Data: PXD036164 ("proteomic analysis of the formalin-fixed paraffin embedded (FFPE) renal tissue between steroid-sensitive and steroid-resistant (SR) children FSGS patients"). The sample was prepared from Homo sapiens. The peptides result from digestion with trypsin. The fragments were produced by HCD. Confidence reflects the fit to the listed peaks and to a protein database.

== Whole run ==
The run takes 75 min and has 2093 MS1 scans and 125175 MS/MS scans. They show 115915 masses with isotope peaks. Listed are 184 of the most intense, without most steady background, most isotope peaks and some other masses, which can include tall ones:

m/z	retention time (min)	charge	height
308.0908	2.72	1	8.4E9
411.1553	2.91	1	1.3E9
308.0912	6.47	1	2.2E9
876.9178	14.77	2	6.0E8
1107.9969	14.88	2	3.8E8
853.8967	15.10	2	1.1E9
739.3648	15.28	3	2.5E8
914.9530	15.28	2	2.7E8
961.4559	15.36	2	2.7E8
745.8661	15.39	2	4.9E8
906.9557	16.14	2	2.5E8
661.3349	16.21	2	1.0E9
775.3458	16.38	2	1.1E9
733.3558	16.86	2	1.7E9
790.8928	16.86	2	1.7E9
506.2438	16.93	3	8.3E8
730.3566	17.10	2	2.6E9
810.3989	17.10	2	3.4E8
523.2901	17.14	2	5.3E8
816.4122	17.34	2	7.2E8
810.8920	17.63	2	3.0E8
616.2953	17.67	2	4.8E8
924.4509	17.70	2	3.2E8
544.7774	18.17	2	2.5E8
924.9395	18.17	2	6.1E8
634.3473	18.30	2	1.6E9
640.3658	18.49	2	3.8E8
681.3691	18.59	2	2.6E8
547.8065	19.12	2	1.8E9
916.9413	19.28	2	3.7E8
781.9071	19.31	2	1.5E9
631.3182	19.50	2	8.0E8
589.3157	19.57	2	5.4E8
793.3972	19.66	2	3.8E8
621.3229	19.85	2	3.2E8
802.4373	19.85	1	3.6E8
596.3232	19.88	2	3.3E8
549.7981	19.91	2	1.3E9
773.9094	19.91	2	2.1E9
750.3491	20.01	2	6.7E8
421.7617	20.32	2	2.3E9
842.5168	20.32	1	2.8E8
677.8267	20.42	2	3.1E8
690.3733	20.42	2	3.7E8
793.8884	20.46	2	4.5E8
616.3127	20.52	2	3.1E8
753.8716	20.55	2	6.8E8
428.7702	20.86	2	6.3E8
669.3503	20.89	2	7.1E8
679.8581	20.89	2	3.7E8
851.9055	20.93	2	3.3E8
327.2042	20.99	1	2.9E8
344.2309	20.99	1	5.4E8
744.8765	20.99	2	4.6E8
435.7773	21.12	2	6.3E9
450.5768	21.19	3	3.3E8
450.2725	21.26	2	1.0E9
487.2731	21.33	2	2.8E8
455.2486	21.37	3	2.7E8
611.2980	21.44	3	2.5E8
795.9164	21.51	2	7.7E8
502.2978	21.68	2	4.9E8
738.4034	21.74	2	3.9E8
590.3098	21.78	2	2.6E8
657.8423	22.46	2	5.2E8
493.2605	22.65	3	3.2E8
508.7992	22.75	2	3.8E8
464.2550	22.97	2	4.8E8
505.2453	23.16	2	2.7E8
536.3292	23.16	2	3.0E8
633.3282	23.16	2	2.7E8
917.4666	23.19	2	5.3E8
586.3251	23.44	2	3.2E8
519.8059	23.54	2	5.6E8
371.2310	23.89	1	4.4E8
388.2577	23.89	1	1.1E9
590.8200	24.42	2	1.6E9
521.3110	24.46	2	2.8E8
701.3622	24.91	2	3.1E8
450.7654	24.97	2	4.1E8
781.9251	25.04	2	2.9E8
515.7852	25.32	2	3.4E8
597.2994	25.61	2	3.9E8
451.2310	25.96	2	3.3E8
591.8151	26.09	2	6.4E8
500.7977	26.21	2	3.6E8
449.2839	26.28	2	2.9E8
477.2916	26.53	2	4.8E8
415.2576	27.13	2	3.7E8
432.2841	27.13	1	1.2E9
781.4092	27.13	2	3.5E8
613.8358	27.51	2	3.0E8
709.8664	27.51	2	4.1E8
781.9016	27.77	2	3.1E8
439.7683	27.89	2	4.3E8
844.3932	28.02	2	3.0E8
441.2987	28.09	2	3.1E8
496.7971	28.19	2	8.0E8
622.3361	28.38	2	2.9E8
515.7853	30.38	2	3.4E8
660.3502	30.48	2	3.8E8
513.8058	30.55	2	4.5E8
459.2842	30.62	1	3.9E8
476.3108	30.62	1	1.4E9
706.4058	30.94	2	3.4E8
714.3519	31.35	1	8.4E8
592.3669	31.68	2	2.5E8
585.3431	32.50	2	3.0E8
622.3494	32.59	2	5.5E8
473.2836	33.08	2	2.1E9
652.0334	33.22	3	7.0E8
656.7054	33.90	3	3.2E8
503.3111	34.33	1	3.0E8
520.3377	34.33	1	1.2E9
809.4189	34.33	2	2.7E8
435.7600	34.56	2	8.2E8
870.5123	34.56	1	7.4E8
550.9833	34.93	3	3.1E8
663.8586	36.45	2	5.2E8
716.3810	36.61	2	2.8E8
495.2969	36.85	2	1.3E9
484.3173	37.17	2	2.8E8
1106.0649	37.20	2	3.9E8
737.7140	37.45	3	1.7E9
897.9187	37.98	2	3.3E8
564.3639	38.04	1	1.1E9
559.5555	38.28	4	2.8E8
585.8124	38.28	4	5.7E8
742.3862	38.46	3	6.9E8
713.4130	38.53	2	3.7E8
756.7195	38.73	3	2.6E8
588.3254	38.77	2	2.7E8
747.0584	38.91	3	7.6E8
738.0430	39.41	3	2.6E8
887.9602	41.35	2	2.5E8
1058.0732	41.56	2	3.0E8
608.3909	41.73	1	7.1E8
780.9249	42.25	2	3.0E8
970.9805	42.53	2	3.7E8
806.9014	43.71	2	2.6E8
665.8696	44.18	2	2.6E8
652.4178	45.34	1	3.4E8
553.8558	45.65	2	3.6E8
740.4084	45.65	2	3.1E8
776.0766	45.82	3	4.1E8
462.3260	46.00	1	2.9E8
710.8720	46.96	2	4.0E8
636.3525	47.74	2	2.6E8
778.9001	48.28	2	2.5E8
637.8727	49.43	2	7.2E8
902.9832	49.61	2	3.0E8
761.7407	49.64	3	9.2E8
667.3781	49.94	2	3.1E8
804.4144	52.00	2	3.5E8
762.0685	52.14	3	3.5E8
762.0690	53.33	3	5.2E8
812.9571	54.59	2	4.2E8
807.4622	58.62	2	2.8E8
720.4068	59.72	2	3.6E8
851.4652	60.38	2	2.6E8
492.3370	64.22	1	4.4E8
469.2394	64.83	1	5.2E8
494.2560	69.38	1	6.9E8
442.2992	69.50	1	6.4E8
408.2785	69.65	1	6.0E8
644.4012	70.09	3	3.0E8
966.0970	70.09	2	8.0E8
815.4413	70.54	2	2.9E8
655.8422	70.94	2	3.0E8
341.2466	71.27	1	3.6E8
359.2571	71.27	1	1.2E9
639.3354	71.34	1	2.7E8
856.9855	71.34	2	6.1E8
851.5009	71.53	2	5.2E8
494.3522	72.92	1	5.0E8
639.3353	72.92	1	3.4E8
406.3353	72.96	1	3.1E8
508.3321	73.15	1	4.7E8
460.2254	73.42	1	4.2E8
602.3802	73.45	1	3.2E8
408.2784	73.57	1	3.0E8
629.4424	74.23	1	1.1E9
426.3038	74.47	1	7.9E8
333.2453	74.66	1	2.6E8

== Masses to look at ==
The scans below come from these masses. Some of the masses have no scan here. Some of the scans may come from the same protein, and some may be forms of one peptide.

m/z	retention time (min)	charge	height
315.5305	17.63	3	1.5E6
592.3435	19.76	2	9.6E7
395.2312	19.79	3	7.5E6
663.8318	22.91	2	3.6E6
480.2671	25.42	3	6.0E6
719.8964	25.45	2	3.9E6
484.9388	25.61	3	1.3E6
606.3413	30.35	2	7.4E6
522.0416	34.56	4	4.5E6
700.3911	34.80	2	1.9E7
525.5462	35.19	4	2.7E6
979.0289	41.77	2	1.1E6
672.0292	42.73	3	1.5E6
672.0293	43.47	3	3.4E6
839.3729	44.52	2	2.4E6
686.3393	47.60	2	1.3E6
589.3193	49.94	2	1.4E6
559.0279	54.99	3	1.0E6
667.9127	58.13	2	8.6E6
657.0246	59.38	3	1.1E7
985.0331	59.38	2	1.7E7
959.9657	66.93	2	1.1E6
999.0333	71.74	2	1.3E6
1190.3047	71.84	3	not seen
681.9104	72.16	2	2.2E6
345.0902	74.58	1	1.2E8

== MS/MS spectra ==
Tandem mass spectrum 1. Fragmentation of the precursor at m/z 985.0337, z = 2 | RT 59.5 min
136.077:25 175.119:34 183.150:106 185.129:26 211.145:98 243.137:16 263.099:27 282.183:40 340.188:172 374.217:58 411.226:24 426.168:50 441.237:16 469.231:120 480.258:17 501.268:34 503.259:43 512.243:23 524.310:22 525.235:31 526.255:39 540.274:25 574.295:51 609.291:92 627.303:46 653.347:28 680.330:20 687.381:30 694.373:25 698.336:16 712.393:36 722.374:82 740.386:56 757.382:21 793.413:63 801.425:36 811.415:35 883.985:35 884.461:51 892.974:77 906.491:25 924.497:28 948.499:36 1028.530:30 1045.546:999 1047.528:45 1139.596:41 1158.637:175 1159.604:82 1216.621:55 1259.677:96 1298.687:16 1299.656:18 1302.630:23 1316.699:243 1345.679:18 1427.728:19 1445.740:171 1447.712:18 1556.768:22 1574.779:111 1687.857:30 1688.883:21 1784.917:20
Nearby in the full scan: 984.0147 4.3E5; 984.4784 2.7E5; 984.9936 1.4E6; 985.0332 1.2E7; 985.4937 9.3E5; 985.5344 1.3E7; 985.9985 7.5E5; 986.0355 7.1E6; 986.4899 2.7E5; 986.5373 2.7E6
Possible identities:
  IAPLEEGTLPFNLAEAQR [99%]
Ion assignments: 175.119 = y1, 374.217 = y3, 503.259 = y4, 574.295 = y5, 687.381 = y6, 801.425 = y7, 948.499 = y8, 1045.546 = y9, 1158.637 = y10, 1259.677 = y11, 1316.699 = y12, 1445.740 = y13, 1574.779 = y14, 1687.857 = y15, 1784.917 = y16, 892.974 = y16^2, 185.129 = b2, 282.183 = b3, 524.310 = b5, 653.347 = b6, 811.415 = b8, 924.497 = b9, 1028.530 = y9-NH3, 1298.687 = y12-H2O, 1299.656 = y12-NH3, 1427.728 = y13-H2O, 1556.768 = y14-H2O, 884.461 = y16-NH3^2, 793.413 = b8-H2O, 906.491 = b9-H2O, 183.150 = internal PL-CO, 211.145 = internal PL, 243.137 = internal LE, 340.188 = internal PLE, 411.226 = internal APLE, 469.231 = internal PLEE, 526.255 = internal PLEEG, 627.303 = internal PLEEGT

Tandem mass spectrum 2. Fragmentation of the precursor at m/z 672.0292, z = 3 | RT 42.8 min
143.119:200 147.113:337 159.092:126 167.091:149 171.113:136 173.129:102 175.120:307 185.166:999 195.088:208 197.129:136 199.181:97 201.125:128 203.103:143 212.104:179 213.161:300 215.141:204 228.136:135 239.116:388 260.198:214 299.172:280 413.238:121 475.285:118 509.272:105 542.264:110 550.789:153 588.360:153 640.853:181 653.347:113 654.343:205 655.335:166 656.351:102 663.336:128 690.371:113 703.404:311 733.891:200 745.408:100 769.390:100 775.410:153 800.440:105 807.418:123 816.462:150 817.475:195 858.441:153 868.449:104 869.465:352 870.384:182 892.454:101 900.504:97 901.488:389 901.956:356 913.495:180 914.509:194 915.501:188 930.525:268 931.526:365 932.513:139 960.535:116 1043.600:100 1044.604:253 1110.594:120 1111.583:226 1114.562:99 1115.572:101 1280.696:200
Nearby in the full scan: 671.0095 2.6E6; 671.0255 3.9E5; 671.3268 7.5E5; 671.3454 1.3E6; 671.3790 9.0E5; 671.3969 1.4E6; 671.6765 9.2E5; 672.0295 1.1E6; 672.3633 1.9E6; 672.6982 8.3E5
Possible identities:
  VISTM(ox)SVGIDHLALDE(cam)IK [40%]
  VISTM(ox)SVGIDHLALD(cam)EIK [15%]
  VISTM(ox)SVGIDH(cam)LALDEIK [15%]
Same sequence; the site is what is uncertain.
Ion assignments, assuming the first: 147.113 = y1, 260.198 = y2, 745.408 = y6, 1110.594 = y9, 1280.696 = y11, 640.853 = y11^2, 690.371 = y12^2, 733.891 = y13^2, 807.418 = y14^2, 213.161 = b2, 656.351 = y5-H2O, 892.454 = y16-H2O^2, 185.166 = a2, 413.238 = internal LALD

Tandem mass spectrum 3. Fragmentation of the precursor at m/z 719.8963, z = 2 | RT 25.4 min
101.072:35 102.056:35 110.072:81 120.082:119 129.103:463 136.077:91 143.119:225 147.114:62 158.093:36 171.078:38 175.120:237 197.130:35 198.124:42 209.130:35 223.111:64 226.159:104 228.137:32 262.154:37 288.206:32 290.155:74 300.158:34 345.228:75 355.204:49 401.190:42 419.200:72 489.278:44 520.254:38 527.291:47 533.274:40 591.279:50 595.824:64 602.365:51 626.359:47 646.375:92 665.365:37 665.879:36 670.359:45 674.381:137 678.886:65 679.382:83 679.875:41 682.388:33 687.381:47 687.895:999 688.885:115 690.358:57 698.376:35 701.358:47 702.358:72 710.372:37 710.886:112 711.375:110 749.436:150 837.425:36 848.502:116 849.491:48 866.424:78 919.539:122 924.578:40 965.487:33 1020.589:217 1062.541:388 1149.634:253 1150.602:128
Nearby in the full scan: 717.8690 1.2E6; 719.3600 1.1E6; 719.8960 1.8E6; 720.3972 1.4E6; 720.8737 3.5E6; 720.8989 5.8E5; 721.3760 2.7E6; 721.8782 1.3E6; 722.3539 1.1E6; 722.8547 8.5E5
Possible identities:
  M(ox)K(me)ETAVFINISR [90%]
Ion assignments: 175.120 = y1, 262.154 = y2, 489.278 = y4, 602.365 = y5, 749.436 = y6, 848.502 = y7, 919.539 = y8, 1020.589 = y9, 1149.634 = y10, 646.375 = y11^2, 290.155 = b2, 419.200 = b3, 520.254 = b4, 591.279 = b5, 690.358 = b6, 837.425 = b7, 158.093 = y1-NH3, 401.190 = b3-H2O, 626.359 = b6-CH4SO, 687.895 = precursor-CH4SO^2, 710.886 = precursor-H2O^2, 711.375 = precursor-NH3^2, 102.056 = immonium E, 120.082 = immonium F

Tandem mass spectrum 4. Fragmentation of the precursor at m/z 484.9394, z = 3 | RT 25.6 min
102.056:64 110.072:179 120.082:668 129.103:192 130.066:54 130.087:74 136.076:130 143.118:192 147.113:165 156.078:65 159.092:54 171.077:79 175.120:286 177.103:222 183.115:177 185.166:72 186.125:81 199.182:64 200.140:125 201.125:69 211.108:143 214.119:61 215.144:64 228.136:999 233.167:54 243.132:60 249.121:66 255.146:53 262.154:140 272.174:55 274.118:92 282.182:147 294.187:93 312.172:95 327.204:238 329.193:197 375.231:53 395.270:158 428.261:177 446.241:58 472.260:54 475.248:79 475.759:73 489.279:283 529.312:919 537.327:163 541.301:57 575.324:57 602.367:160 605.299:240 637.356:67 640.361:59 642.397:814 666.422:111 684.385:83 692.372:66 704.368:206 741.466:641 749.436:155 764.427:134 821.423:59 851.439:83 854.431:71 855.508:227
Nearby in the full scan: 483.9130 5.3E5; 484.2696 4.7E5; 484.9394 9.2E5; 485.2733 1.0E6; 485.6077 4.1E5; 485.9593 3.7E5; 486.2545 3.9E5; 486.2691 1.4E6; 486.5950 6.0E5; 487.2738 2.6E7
Against scan 3, this peptide measures about 14.02 Da heavier. Recurring here: that scan's y1, y2, y4, y5 and y6. Moved by the same mass: scan 3's b5 to 605.299, b6 to 704.368, b7 to 851.439.
Possible identities:
  M(ox)K(me2)ETAVFINISR [85%]
Ion assignments: 175.120 = y1, 262.154 = y2, 375.231 = y3, 489.279 = y4, 602.367 = y5, 749.436 = y6, 575.324 = y10^2, 605.299 = b5, 704.368 = b6, 851.439 = b7, 472.260 = y4-NH3, 541.301 = b5-CH4SO, 102.056 = immonium E, 120.082 = immonium F

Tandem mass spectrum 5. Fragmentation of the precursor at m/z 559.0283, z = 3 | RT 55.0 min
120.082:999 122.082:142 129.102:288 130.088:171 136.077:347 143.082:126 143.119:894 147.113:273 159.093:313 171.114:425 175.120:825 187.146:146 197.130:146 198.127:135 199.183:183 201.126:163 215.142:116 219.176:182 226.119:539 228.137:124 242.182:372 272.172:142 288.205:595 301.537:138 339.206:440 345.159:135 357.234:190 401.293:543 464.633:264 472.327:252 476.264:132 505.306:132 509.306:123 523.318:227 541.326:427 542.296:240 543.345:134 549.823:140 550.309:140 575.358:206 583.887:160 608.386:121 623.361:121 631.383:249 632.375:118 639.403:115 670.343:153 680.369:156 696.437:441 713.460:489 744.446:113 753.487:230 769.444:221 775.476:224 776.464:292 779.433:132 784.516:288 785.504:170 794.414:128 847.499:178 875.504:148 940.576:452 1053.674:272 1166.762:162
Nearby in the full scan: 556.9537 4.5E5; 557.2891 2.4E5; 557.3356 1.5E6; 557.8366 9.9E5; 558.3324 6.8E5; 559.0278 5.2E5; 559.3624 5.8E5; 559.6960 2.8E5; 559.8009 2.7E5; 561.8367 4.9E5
Possible identities:
  GLLPQLLGVAPEK(me2)AIK [40%]
Ion assignments: 147.113 = y1, 713.460 = y6, 357.234 = y6^2, 940.576 = y9, 1053.674 = y10, 1166.762 = y11, 583.887 = y11^2, 696.437 = y13^2, 171.114 = b2, 509.306 = b5, 129.102 = y1-H2O, 130.088 = y1-NH3, 575.358 = y11-NH3^2, 639.403 = y12-NH3^2, 775.476 = b8-NH3, 143.119 = a2, 228.137 = internal GVA, 339.206 = internal LPQ

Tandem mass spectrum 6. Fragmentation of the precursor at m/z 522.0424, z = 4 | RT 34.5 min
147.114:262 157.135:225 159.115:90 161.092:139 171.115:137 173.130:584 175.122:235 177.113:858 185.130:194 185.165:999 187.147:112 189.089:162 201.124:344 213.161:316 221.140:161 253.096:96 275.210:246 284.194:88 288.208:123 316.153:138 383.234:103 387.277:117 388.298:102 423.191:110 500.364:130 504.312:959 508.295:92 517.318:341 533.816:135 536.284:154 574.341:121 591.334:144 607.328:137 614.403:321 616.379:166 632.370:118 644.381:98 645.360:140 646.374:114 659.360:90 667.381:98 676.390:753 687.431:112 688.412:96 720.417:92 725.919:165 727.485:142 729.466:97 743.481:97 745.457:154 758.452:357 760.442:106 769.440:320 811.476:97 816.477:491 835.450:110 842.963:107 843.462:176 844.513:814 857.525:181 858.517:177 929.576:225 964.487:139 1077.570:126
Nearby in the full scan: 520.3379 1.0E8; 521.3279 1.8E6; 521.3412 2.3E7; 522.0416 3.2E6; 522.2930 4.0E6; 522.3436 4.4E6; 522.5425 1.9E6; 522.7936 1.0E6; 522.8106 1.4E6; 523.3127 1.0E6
Possible identities:
  VISTM(ox)SVGIDHLALDEIKK [99%]
Ion assignments: 147.114 = y1, 275.210 = y2, 388.298 = y3, 632.370 = y5, 745.457 = y6, 816.477 = y7, 929.576 = y8, 533.816 = y9^2, 591.334 = y10^2, 676.390 = y12^2, 725.919 = y13^2, 769.440 = y14^2, 842.963 = y15^2, 213.161 = b2, 667.381 = y12-H2O^2, 760.442 = y14-H2O^2, 383.234 = b4-H2O, 185.165 = a2, 843.462 = y15^2 M+1

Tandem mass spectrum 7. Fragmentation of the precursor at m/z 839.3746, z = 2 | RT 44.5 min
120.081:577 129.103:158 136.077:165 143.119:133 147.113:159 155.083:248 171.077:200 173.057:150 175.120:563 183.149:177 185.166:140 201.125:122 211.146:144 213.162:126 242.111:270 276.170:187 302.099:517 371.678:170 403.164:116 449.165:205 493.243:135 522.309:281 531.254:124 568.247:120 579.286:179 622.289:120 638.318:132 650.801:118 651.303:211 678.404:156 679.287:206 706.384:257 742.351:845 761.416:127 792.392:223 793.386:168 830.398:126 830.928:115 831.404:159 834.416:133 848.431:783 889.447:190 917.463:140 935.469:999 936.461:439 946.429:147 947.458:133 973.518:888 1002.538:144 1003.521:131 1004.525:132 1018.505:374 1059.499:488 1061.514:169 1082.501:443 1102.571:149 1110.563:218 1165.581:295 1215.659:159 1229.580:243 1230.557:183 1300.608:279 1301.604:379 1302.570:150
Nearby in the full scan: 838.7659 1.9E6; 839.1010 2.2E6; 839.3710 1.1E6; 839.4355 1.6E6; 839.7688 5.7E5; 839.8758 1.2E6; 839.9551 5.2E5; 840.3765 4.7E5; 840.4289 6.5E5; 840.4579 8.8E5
Possible identities:
  N(deam)GEFFM(ox)SPNDFVTR [98%]
Ion assignments: 175.120 = y1, 276.170 = y2, 522.309 = y4, 848.431 = y7, 935.469 = y8, 1082.501 = y9, 1229.580 = y10, 173.057 = b2, 302.099 = b3, 449.165 = b4, 831.404 = y7-NH3, 917.463 = y8-H2O, 1018.505 = y9-CH4SO, 120.081 = immonium F

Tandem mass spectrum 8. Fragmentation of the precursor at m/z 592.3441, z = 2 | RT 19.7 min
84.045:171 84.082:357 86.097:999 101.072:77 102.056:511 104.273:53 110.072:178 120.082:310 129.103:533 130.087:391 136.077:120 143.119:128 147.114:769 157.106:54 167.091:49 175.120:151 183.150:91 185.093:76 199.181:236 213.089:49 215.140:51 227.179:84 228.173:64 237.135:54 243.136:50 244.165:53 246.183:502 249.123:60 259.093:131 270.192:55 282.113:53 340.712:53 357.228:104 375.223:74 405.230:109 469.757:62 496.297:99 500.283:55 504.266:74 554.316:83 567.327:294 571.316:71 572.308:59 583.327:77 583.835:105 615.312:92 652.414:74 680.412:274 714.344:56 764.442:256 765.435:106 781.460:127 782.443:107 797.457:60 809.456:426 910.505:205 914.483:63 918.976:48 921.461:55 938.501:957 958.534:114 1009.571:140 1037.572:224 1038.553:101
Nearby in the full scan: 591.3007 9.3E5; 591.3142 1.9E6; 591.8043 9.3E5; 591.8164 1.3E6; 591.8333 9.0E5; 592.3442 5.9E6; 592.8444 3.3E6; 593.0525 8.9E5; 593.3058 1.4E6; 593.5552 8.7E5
Possible identities:
  RLPEAIEEVK [99%]
Ion assignments: 147.114 = y1, 246.183 = y2, 375.223 = y3, 504.266 = y4, 914.483 = y8, 270.192 = b2, 496.297 = b4, 567.327 = b5, 680.412 = b6, 340.712 = b6^2, 809.456 = b7, 405.230 = b7^2, 938.501 = b8, 469.757 = b8^2, 1037.572 = b9, 129.103 = y1-H2O, 130.087 = y1-NH3, 228.173 = y2-H2O, 1009.571 = y9-H2O, 921.461 = b8-NH3, 652.414 = a6, 781.460 = a7, 910.505 = a8, 583.327 = precursor-H2O^2, 583.835 = precursor-NH3^2, 215.140 = internal IE-CO, 243.136 = internal IE, 259.093 = internal EE, 84.045 = immonium E-H2O, 84.082 = immonium K-NH3, 86.097 = immonium L/I, 102.056 = immonium E

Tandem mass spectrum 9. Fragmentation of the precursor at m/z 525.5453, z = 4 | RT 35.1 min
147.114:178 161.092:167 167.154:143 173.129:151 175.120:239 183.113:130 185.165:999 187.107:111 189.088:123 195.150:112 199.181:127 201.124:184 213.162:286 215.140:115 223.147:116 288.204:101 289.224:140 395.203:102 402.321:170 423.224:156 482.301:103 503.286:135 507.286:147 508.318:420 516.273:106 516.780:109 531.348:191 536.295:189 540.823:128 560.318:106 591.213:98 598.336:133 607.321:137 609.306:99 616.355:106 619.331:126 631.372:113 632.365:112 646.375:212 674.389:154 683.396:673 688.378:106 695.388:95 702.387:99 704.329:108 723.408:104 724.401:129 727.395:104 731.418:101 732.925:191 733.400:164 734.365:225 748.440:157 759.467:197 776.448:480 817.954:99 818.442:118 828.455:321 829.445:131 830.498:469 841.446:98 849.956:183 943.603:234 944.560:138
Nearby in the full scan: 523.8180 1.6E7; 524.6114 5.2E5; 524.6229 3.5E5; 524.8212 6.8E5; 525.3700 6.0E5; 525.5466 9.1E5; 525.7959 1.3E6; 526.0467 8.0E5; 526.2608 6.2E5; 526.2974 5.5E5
Compared with scan 6, the neutral mass is about 14.01 Da heavier. Shared peaks include that scan's b2 and y1. Moved by the same mass, divided by the ion's charge: scan 6's y2 to 289.224, y5 to 646.375, y6 to 759.467, y7 to 830.498, y9^2 to 540.823.
Possible identities:
  VISTM(ox)SVGIDHLALDEIK(me)K [85%]
Ion assignments: 147.114 = y1, 289.224 = y2, 531.348 = y4, 646.375 = y5, 759.467 = y6, 830.498 = y7, 540.823 = y9^2, 598.336 = y10^2, 683.396 = y12^2, 732.925 = y13^2, 776.448 = y14^2, 849.956 = y15^2, 213.162 = b2, 734.365 = b7, 727.395 = b14^2, 674.389 = y12-H2O^2, 724.401 = y13-NH3^2, 817.954 = y15-CH4SO^2, 841.446 = y15-NH3^2, 195.150 = b2-H2O, 185.165 = a2, 161.092 = internal ST-CO, 173.129 = internal IS-CO, 183.113 = internal IS-H2O, 187.107 = internal SV, 189.088 = internal ST, 201.124 = internal IS

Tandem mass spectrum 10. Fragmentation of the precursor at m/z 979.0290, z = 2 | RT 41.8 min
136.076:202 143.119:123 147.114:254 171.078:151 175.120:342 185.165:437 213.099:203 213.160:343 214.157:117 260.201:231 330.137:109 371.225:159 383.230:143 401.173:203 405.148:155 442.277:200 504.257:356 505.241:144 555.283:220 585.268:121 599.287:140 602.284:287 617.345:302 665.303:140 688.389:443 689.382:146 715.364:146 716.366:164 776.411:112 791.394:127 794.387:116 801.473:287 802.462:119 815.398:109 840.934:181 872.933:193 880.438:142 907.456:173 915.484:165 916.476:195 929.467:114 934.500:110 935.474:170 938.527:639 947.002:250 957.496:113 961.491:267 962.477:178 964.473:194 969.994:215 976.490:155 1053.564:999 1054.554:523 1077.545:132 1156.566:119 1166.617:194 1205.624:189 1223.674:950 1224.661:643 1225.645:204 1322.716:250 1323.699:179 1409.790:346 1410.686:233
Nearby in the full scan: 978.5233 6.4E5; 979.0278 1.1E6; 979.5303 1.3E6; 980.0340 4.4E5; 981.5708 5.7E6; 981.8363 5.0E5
Against scan 6, this peptide measures about 128.10 Da lighter. The peaks in common include that scan's b2 and y1. Shifted by that mass: scan 6's y3 to 260.201 (y2 here), y6 to 617.345 (y5 here), y7 to 688.389 (y6 here), y8 to 801.473 (y7 here).
Possible identities:
  VISTM(ox)SVGIDHLALDEIK [99%]
Ion assignments: 147.114 = y1, 260.201 = y2, 504.257 = y4, 617.345 = y5, 688.389 = y6, 801.473 = y7, 938.527 = y8, 1053.564 = y9, 1223.674 = y11, 1322.716 = y12, 1409.790 = y13, 872.933 = y16^2, 929.467 = y17^2, 213.160 = b2, 791.394 = b8, 1156.566 = b11, 371.225 = y3-H2O, 383.230 = b4-H2O, 716.366 = b7-H2O, 185.165 = a2

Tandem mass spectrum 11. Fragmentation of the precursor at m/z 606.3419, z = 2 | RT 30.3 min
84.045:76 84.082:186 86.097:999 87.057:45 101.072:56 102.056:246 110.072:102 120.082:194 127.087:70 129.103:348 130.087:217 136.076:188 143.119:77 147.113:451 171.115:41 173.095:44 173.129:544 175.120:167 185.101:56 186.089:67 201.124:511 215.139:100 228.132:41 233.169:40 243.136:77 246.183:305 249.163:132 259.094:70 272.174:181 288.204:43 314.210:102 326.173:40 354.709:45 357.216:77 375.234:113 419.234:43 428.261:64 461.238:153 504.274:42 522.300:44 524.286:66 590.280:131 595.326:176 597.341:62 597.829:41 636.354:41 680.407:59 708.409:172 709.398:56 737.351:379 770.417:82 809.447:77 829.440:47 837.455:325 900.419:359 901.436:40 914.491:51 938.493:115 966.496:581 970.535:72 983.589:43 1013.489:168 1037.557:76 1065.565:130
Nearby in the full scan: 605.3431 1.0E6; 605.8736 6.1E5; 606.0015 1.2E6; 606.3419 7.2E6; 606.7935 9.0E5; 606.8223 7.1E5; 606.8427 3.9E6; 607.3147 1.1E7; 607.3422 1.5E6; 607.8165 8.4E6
Relative to scan 8, the neutral mass is about 28.00 Da heavier. Recurring here: that scan's y1, y2, y4 and y8. Moved by the same mass, divided by the ion's charge: scan 8's b4 to 524.286, b5 to 595.326, b6 to 708.409, b6^2 to 354.709, b7 to 837.455.
Possible identities:
  (fo)-RLPEAIEEVK [65%]
Ion assignments: 147.113 = y1, 246.183 = y2, 504.274 = y4, 914.491 = y8, 185.101 = b1, 524.286 = b4, 595.326 = b5, 708.409 = b6, 354.709 = b6^2, 837.455 = b7, 419.234 = b7^2, 966.496 = b8, 1065.565 = b9, 129.103 = y1-H2O, 130.087 = y1-NH3, 357.216 = y3-H2O, 597.341 = precursor-H2O^2, 597.829 = precursor-NH3^2, 84.045 = immonium E-H2O, 84.082 = immonium K-NH3, 86.097 = immonium L/I, 102.056 = immonium E

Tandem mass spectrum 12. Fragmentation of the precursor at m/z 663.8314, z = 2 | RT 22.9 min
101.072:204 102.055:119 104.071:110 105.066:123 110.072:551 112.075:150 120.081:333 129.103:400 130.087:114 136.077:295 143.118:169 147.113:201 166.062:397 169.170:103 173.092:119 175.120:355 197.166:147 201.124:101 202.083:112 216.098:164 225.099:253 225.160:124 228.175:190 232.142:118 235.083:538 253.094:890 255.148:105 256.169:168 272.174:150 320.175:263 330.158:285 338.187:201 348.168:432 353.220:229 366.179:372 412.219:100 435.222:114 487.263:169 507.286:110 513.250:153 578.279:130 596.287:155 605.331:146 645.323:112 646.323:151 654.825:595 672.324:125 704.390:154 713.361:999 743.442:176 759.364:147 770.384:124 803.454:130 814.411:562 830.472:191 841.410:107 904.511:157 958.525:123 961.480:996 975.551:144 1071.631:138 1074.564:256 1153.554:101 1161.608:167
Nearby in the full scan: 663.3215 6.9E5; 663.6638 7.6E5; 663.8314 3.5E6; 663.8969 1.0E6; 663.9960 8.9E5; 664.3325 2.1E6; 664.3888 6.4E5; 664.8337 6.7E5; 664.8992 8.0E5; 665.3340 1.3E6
Possible identities:
  (fo)-HSIFTPETNPR [90%]
Ion assignments: 175.120 = y1, 272.174 = y2, 487.263 = y4, 713.361 = y6, 814.411 = y7, 961.480 = y8, 1074.564 = y9, 166.062 = b1, 253.094 = b2, 366.179 = b3, 513.250 = b4, 255.148 = y2-NH3, 235.083 = b2-H2O, 348.168 = b3-H2O, 596.287 = b5-H2O, 225.099 = a2, 338.187 = a3, 654.825 = precursor-H2O^2, 201.124 = internal SI, 216.098 = internal TN, 102.055 = immonium E, 110.072 = immonium H, 120.081 = immonium F

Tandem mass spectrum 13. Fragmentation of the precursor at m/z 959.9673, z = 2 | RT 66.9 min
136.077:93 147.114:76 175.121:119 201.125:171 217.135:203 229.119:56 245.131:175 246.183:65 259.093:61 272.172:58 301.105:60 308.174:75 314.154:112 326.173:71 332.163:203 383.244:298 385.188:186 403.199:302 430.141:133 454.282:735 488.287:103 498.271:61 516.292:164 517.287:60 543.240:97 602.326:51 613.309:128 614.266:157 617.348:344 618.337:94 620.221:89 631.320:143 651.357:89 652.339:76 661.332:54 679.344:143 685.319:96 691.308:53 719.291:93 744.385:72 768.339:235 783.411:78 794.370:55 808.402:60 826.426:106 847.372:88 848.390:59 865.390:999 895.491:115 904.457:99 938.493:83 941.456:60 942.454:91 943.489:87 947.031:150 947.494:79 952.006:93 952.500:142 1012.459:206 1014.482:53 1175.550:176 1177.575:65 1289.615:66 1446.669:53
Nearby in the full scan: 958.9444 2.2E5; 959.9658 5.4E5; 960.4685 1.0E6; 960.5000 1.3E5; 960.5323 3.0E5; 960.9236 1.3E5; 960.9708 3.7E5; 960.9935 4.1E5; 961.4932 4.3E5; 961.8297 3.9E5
Possible identities:
  DIPFSAIYFPC(triox)YAHVK [90%]
Ion assignments: 147.114 = y1, 246.183 = y2, 383.244 = y3, 454.282 = y4, 617.348 = y5, 768.339 = y6, 865.390 = y7, 1012.459 = y8, 1446.669 = y12, 229.119 = b2, 326.173 = b3, 631.320 = b6, 744.385 = b7, 613.309 = b6-H2O, 201.125 = a2, 217.135 = internal PF-CO, 245.131 = internal PF, 308.174 = internal AHV, 314.154 = internal PFS-H2O, 332.163 = internal PFS, 403.199 = internal PFSA, 620.221 = internal PC(triox)YAH, 719.291 = internal PC(triox)YAHV, 136.077 = immonium Y

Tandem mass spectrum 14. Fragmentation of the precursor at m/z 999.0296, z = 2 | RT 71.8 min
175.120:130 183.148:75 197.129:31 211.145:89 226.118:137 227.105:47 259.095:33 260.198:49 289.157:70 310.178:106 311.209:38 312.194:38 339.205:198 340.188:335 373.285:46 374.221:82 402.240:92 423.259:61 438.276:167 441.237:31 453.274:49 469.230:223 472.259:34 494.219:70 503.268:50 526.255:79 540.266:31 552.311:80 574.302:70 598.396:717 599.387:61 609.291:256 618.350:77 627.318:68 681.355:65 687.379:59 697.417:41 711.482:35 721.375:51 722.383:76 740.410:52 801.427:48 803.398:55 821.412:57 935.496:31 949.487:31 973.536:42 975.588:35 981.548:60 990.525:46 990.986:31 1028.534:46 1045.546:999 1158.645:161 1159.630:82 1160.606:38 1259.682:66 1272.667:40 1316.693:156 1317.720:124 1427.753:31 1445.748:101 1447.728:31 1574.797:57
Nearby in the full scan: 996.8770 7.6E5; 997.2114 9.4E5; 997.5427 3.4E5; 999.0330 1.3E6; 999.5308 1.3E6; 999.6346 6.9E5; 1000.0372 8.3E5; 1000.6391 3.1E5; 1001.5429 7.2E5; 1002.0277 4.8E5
Relative to scan 1, this peptide measures about 27.99 Da heavier. Shared peaks include that scan's y6, y7, y9, y10, y11, y12, y13 and y14. Moved by the same mass: scan 1's b3 to 310.178, b5 to 552.311, b6 to 681.355.
Possible identities:
  (fo)-IAPLEEGTLPFNLAEAQR [85%]
Ion assignments: 175.120 = y1, 374.221 = y3, 503.268 = y4, 574.302 = y5, 687.379 = y6, 801.427 = y7, 1045.546 = y9, 1158.645 = y10, 1259.682 = y11, 1316.693 = y12, 1445.748 = y13, 1574.797 = y14, 310.178 = b3, 423.259 = b4, 552.311 = b5, 681.355 = b6, 1028.534 = y9-NH3, 1427.753 = y13-H2O, 821.412 = b8-H2O, 990.525 = precursor-NH3^2, 312.194 = internal TLP, 340.188 = internal PLE, 469.230 = internal PLEE, 472.259 = internal LPFN, 526.255 = internal PLEEG

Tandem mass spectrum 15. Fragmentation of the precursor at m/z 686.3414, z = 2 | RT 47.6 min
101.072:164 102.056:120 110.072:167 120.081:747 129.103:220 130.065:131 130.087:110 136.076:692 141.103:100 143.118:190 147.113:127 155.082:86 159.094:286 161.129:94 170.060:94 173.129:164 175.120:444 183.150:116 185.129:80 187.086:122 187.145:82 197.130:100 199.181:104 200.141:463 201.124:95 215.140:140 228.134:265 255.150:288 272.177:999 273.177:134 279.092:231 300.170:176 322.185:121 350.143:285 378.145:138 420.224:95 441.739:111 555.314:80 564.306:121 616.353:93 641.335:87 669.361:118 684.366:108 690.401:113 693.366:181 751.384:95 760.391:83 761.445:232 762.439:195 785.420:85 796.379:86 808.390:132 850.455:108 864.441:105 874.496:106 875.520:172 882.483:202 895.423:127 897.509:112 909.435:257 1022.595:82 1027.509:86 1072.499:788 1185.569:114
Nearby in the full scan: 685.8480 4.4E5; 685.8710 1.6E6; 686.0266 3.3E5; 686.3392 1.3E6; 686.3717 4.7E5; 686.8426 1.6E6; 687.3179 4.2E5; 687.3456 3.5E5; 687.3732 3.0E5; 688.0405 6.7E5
Possible identities:
  WIYTDELEFR [99%]
Ion assignments: 175.120 = y1, 322.185 = y2, 564.306 = y4, 693.366 = y5, 808.390 = y6, 909.435 = y7, 1072.499 = y8, 1185.569 = y9, 300.170 = b2, 272.177 = a2, 102.056 = immonium E, 120.081 = immonium F, 136.076 = immonium Y, 159.094 = immonium W

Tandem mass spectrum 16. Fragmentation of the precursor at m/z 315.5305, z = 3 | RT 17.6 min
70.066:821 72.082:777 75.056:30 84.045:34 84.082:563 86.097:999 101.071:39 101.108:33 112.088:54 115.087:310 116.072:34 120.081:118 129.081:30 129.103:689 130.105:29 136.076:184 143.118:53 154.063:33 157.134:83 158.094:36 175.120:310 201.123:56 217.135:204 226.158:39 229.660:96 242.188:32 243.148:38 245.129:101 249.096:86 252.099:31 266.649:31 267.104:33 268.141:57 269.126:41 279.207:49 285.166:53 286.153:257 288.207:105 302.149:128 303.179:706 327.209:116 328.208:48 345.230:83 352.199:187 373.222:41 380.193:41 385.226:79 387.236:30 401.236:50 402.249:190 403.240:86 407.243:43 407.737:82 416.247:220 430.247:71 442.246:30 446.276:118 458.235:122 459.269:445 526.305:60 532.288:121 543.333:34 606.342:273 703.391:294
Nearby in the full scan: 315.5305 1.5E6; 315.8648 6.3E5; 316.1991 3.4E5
Possible identities:
  LKPFGVQR [99%]
Ion assignments: 175.120 = y1, 303.179 = y2, 402.249 = y3, 459.269 = y4, 606.342 = y5, 703.391 = y6, 352.199 = y6^2, 416.247 = y7^2, 242.188 = b2, 543.333 = b5, 158.094 = y1-NH3, 286.153 = y2-NH3, 385.226 = y3-NH3, 442.246 = y4-NH3, 407.737 = y7-NH3^2, 526.305 = b5-NH3, 217.135 = internal PF-CO, 226.158 = internal KP, 245.129 = internal PF, 302.149 = internal PFG, 373.222 = internal KPF, 430.247 = internal KPFG, 70.066 = immonium P, 72.082 = immonium V, 84.045 = immonium Q-NH3, 84.082 = immonium K-NH3, 86.097 = immonium L/I, 101.071 = immonium Q, 101.108 = immonium K, 112.088 = immonium R-NH3, 120.081 = immonium F

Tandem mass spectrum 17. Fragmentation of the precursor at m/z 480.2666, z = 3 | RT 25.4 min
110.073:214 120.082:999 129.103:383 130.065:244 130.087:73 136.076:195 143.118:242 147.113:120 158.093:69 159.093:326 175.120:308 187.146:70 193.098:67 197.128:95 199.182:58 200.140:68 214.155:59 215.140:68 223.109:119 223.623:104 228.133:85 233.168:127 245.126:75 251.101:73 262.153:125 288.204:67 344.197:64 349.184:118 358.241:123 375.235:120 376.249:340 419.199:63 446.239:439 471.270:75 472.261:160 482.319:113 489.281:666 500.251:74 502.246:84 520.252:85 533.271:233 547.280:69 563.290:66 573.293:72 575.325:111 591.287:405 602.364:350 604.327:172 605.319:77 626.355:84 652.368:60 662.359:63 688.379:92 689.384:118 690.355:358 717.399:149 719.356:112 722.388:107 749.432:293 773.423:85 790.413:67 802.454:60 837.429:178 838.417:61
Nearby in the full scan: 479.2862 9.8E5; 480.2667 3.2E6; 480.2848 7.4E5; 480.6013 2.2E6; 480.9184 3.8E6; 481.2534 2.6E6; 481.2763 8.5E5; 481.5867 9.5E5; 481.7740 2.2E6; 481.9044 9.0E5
Same neutral mass as scan 3, in a different charge state and at about the same time. Recurring here: scan 3's b5, b6, b7, y1, y2, y4, y5 and y6.
Possible identities:
  M(ox)K(me)ETAVFINISR [65%]
  M(ox)KE(me)TAVFINISR [20%]
Same sequence; the site is what is uncertain.
Ion assignments, assuming the first: 175.120 = y1, 262.153 = y2, 375.235 = y3, 489.281 = y4, 602.364 = y5, 749.432 = y6, 575.325 = y10^2, 419.199 = b3, 520.252 = b4, 591.287 = b5, 690.355 = b6, 837.429 = b7, 158.093 = y1-NH3, 245.126 = y2-NH3, 471.270 = y4-H2O, 472.261 = y4-NH3, 502.246 = b4-H2O, 626.355 = b6-CH4SO, 773.423 = b7-CH4SO, 563.290 = a5, 662.359 = a6, 120.082 = immonium F

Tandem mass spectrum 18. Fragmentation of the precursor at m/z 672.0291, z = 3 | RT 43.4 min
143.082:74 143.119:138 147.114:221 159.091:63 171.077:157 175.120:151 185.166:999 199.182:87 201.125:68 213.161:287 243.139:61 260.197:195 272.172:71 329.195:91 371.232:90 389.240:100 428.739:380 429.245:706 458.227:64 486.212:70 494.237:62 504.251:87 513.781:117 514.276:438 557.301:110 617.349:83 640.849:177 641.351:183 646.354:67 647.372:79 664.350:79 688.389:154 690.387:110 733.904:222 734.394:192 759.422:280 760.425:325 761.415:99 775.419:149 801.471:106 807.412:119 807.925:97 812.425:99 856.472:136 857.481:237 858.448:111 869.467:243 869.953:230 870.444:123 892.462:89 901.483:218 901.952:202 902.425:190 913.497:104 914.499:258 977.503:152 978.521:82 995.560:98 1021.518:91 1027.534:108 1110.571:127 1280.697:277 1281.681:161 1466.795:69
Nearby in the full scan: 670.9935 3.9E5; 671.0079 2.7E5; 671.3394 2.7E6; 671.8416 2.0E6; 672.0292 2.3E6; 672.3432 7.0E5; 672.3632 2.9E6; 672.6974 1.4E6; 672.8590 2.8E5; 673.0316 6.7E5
Compared with scan 10, this peptide measures about 57.02 Da heavier. Recurring here: that scan's b2, y1, y2, y5, y6 and y7. Moved by the same mass: that scan's y8 to 995.560, y9 to 1110.571, y11 to 1280.697, y13 to 1466.795.
Possible identities:
  VISTM(ox)SVGIDH(cam)LALDEIK [90%]
Ion assignments: 147.114 = y1, 260.197 = y2, 389.240 = y3, 617.349 = y5, 688.389 = y6, 801.471 = y7, 995.560 = y8, 1110.571 = y9, 1280.697 = y11, 640.849 = y11^2, 690.387 = y12^2, 1466.795 = y13, 733.904 = y13^2, 807.412 = y14^2, 213.161 = b2, 371.232 = y3-H2O, 978.521 = y8-NH3, 775.419 = y14-CH4SO^2, 892.462 = y16-H2O^2, 185.166 = a2, 494.237 = internal DH(cam)LA, 641.351 = y11^2 M+1

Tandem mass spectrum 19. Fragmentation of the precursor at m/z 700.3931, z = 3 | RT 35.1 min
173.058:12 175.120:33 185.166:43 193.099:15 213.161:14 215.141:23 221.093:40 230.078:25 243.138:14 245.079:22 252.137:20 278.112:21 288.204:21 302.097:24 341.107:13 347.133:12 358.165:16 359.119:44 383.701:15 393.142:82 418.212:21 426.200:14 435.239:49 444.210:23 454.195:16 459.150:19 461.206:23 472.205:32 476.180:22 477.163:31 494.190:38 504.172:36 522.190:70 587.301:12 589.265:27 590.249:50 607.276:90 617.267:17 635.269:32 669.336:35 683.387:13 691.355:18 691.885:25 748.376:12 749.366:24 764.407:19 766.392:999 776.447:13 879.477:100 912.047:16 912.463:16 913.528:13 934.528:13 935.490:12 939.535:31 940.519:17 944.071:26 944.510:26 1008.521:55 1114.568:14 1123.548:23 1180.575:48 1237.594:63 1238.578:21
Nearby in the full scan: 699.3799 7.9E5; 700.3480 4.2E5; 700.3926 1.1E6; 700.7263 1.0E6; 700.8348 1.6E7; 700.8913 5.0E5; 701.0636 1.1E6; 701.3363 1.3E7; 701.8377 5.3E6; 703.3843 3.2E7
Possible identities: none found

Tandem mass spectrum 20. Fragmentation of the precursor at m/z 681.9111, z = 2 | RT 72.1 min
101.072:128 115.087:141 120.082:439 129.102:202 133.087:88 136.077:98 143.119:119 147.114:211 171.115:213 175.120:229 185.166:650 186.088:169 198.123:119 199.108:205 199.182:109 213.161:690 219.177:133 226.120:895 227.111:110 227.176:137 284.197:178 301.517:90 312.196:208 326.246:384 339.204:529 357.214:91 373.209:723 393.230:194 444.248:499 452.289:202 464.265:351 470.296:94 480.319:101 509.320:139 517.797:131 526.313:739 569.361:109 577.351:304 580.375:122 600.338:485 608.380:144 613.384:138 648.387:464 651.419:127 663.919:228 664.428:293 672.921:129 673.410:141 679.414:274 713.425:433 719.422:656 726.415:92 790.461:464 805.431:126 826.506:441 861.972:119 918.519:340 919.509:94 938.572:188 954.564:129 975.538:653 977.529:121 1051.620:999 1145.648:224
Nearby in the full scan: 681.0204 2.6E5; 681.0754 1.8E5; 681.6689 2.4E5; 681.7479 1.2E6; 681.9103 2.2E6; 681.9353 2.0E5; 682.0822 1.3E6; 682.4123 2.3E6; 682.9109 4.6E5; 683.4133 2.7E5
Possible identities:
  (fo)-GLLPQLLGVAPEK [85%]
Ion assignments: 147.114 = y1, 373.209 = y3, 444.248 = y4, 600.338 = y6, 713.425 = y7, 357.214 = y7^2, 826.506 = y8, 954.564 = y9, 1051.620 = y10, 526.313 = y10^2, 199.108 = b2, 312.196 = b3, 129.102 = y1-H2O, 517.797 = y10-NH3^2, 171.115 = a2, 284.197 = a3, 339.204 = internal LPQ, 452.289 = internal LLPQ, 608.380 = internal PQLLGV, 101.072 = immonium Q

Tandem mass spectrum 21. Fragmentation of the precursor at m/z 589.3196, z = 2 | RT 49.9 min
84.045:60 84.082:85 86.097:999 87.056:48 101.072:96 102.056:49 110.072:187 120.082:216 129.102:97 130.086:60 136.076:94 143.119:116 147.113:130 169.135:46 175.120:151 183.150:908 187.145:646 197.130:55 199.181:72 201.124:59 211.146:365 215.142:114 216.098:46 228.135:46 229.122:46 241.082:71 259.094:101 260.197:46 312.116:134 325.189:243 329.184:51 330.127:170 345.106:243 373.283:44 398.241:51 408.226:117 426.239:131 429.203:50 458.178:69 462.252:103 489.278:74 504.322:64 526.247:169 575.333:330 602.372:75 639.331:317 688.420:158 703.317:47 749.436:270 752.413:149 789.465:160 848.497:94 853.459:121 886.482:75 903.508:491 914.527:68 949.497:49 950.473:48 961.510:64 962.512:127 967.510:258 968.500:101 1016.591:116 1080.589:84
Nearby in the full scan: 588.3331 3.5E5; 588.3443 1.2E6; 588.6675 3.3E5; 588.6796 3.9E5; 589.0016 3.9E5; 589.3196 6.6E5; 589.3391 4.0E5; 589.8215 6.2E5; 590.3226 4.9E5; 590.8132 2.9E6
Relative to scan 3, the neutral mass is about 261.15 Da lighter. Recurring here: scan 3's y1, y4, y5, y6 and y7. Shifted by that mass: that scan's b4 to 259.094 (b2 here), b5 to 330.127 (b3 here), b6 to 429.203 (b4 here).
Possible identities:
  (fo)-ETAVFINISR [70%]
Ion assignments: 175.120 = y1, 489.278 = y4, 602.372 = y5, 749.436 = y6, 848.497 = y7, 259.094 = b2, 330.127 = b3, 429.203 = b4, 241.082 = b2-H2O, 312.116 = b3-H2O, 84.045 = immonium E-H2O, 86.097 = immonium L/I, 87.056 = immonium N, 102.056 = immonium E, 120.082 = immonium F

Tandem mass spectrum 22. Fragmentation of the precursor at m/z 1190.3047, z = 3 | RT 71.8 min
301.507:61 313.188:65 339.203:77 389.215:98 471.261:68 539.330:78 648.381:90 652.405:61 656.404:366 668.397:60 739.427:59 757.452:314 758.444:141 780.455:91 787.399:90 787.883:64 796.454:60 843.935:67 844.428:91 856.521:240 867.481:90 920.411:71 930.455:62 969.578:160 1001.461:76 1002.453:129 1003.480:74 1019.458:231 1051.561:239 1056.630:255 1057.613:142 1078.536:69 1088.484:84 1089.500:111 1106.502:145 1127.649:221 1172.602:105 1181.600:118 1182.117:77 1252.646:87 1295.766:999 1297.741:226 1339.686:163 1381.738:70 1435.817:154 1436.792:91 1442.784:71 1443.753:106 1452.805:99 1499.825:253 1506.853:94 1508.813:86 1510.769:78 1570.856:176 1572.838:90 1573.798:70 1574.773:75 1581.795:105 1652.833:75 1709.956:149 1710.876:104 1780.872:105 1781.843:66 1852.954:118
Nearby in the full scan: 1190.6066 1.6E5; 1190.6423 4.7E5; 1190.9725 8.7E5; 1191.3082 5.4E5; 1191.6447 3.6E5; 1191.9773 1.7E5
Possible identities: unknown

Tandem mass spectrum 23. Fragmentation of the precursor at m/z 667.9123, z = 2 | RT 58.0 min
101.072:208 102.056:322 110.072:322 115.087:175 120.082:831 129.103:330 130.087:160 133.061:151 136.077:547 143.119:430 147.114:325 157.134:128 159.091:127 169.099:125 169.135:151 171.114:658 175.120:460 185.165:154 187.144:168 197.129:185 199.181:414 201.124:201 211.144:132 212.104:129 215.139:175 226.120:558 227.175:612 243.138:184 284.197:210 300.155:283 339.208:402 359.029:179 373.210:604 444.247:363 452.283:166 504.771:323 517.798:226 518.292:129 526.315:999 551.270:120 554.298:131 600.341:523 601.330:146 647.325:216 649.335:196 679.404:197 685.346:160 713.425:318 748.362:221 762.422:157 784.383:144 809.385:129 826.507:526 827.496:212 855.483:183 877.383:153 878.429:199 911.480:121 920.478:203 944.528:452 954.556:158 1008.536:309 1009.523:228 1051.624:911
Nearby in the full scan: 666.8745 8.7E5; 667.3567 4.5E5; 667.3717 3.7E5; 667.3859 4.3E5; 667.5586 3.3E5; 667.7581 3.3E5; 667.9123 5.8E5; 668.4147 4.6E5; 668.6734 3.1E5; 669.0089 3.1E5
Possible identities:
  GLIPQLIGVAPEK [50%]
  GLLPQLLGVAPEK [50%]
These differ only by I and L, which have the same mass.
Ion assignments, assuming the first: 147.114 = y1, 373.210 = y3, 444.247 = y4, 600.341 = y6, 713.425 = y7, 826.507 = y8, 954.556 = y9, 1051.624 = y10, 526.315 = y10^2, 171.114 = b2, 284.197 = b3, 129.103 = y1-H2O, 130.087 = y1-NH3, 517.798 = y10-NH3^2, 143.119 = a2, 339.208 = internal IPQ, 101.072 = immonium Q, 102.056 = immonium E

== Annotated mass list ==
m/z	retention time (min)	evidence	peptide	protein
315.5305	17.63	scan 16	LKPFGVQR	GRHPR
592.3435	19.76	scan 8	RLPEAIEEVK	GRHPR
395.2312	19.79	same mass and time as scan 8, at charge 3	RLPEAIEEVK	GRHPR
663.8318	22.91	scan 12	(fo)-HSIFTPETNPR	PLG
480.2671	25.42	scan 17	M(ox)K(me)ETAVFINISR (site uncertain)	GRHPR
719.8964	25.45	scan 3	M(ox)K(me)ETAVFINISR	GRHPR
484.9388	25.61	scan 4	M(ox)K(me2)ETAVFINISR	GRHPR
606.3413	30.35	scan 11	(fo)-RLPEAIEEVK (uncertain)	GRHPR, if the peptide is right
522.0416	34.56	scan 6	VISTM(ox)SVGIDHLALDEIKK	GRHPR
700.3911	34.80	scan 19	unknown	-
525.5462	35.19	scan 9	VISTM(ox)SVGIDHLALDEIK(me)K	GRHPR
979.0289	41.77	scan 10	VISTM(ox)SVGIDHLALDEIK	GRHPR
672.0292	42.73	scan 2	VISTM(ox)SVGIDHLALDE(cam)IK (only a guess)	GRHPR, if the peptide is right
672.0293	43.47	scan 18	VISTM(ox)SVGIDH(cam)LALDEIK	GRHPR
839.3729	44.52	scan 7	N(deam)GEFFM(ox)SPNDFVTR	SLC25A13
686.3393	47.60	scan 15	WIYTDELEFR	ANKFY1
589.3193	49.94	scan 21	(fo)-ETAVFINISR (uncertain)	GRHPR, if the peptide is right
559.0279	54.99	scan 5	GLLPQLLGVAPEK(me2)AIK (only a guess)	SLC25A13 (or a close relative), if the peptide is right
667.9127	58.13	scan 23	GLIPQLIGVAPEK (I or L uncertain)	SLC25A13 (or a close relative)
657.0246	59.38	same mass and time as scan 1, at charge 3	IAPLEEGTLPFNLAEAQR	SLC25A13
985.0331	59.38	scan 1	IAPLEEGTLPFNLAEAQR	SLC25A13
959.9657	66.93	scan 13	DIPFSAIYFPC(triox)YAHVK	SLC25A13
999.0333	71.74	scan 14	(fo)-IAPLEEGTLPFNLAEAQR	SLC25A13
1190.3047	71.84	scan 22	unknown	-
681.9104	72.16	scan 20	(fo)-GLLPQLLGVAPEK	SLC25A13 (or a close relative)
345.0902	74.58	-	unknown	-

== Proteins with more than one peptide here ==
- Scans 1, 7, 13, 14, 20 and 23: 5 peptides of Electrogenic aspartate/glutamate antiporter SLC25A13, mitochondrial (SLC25A13, Q9UJS0). These scans cover residues 30-43, 293-310, 393-405 and 493-508 of its 675 residues. 2 of the peptides could also come from a close relative. Scan 5 may belong here too.
- Scans 3, 4, 6, 8, 9, 10, 16, 17 and 18: 5 peptides of Glyoxylate reductase/hydroxypyruvate reductase (GRHPR, Q9UBQ7). These scans cover residues 77-95, 125-134, 172-179 and 234-245 of its 328 residues. Scans 2, 11 and 21 may belong here too.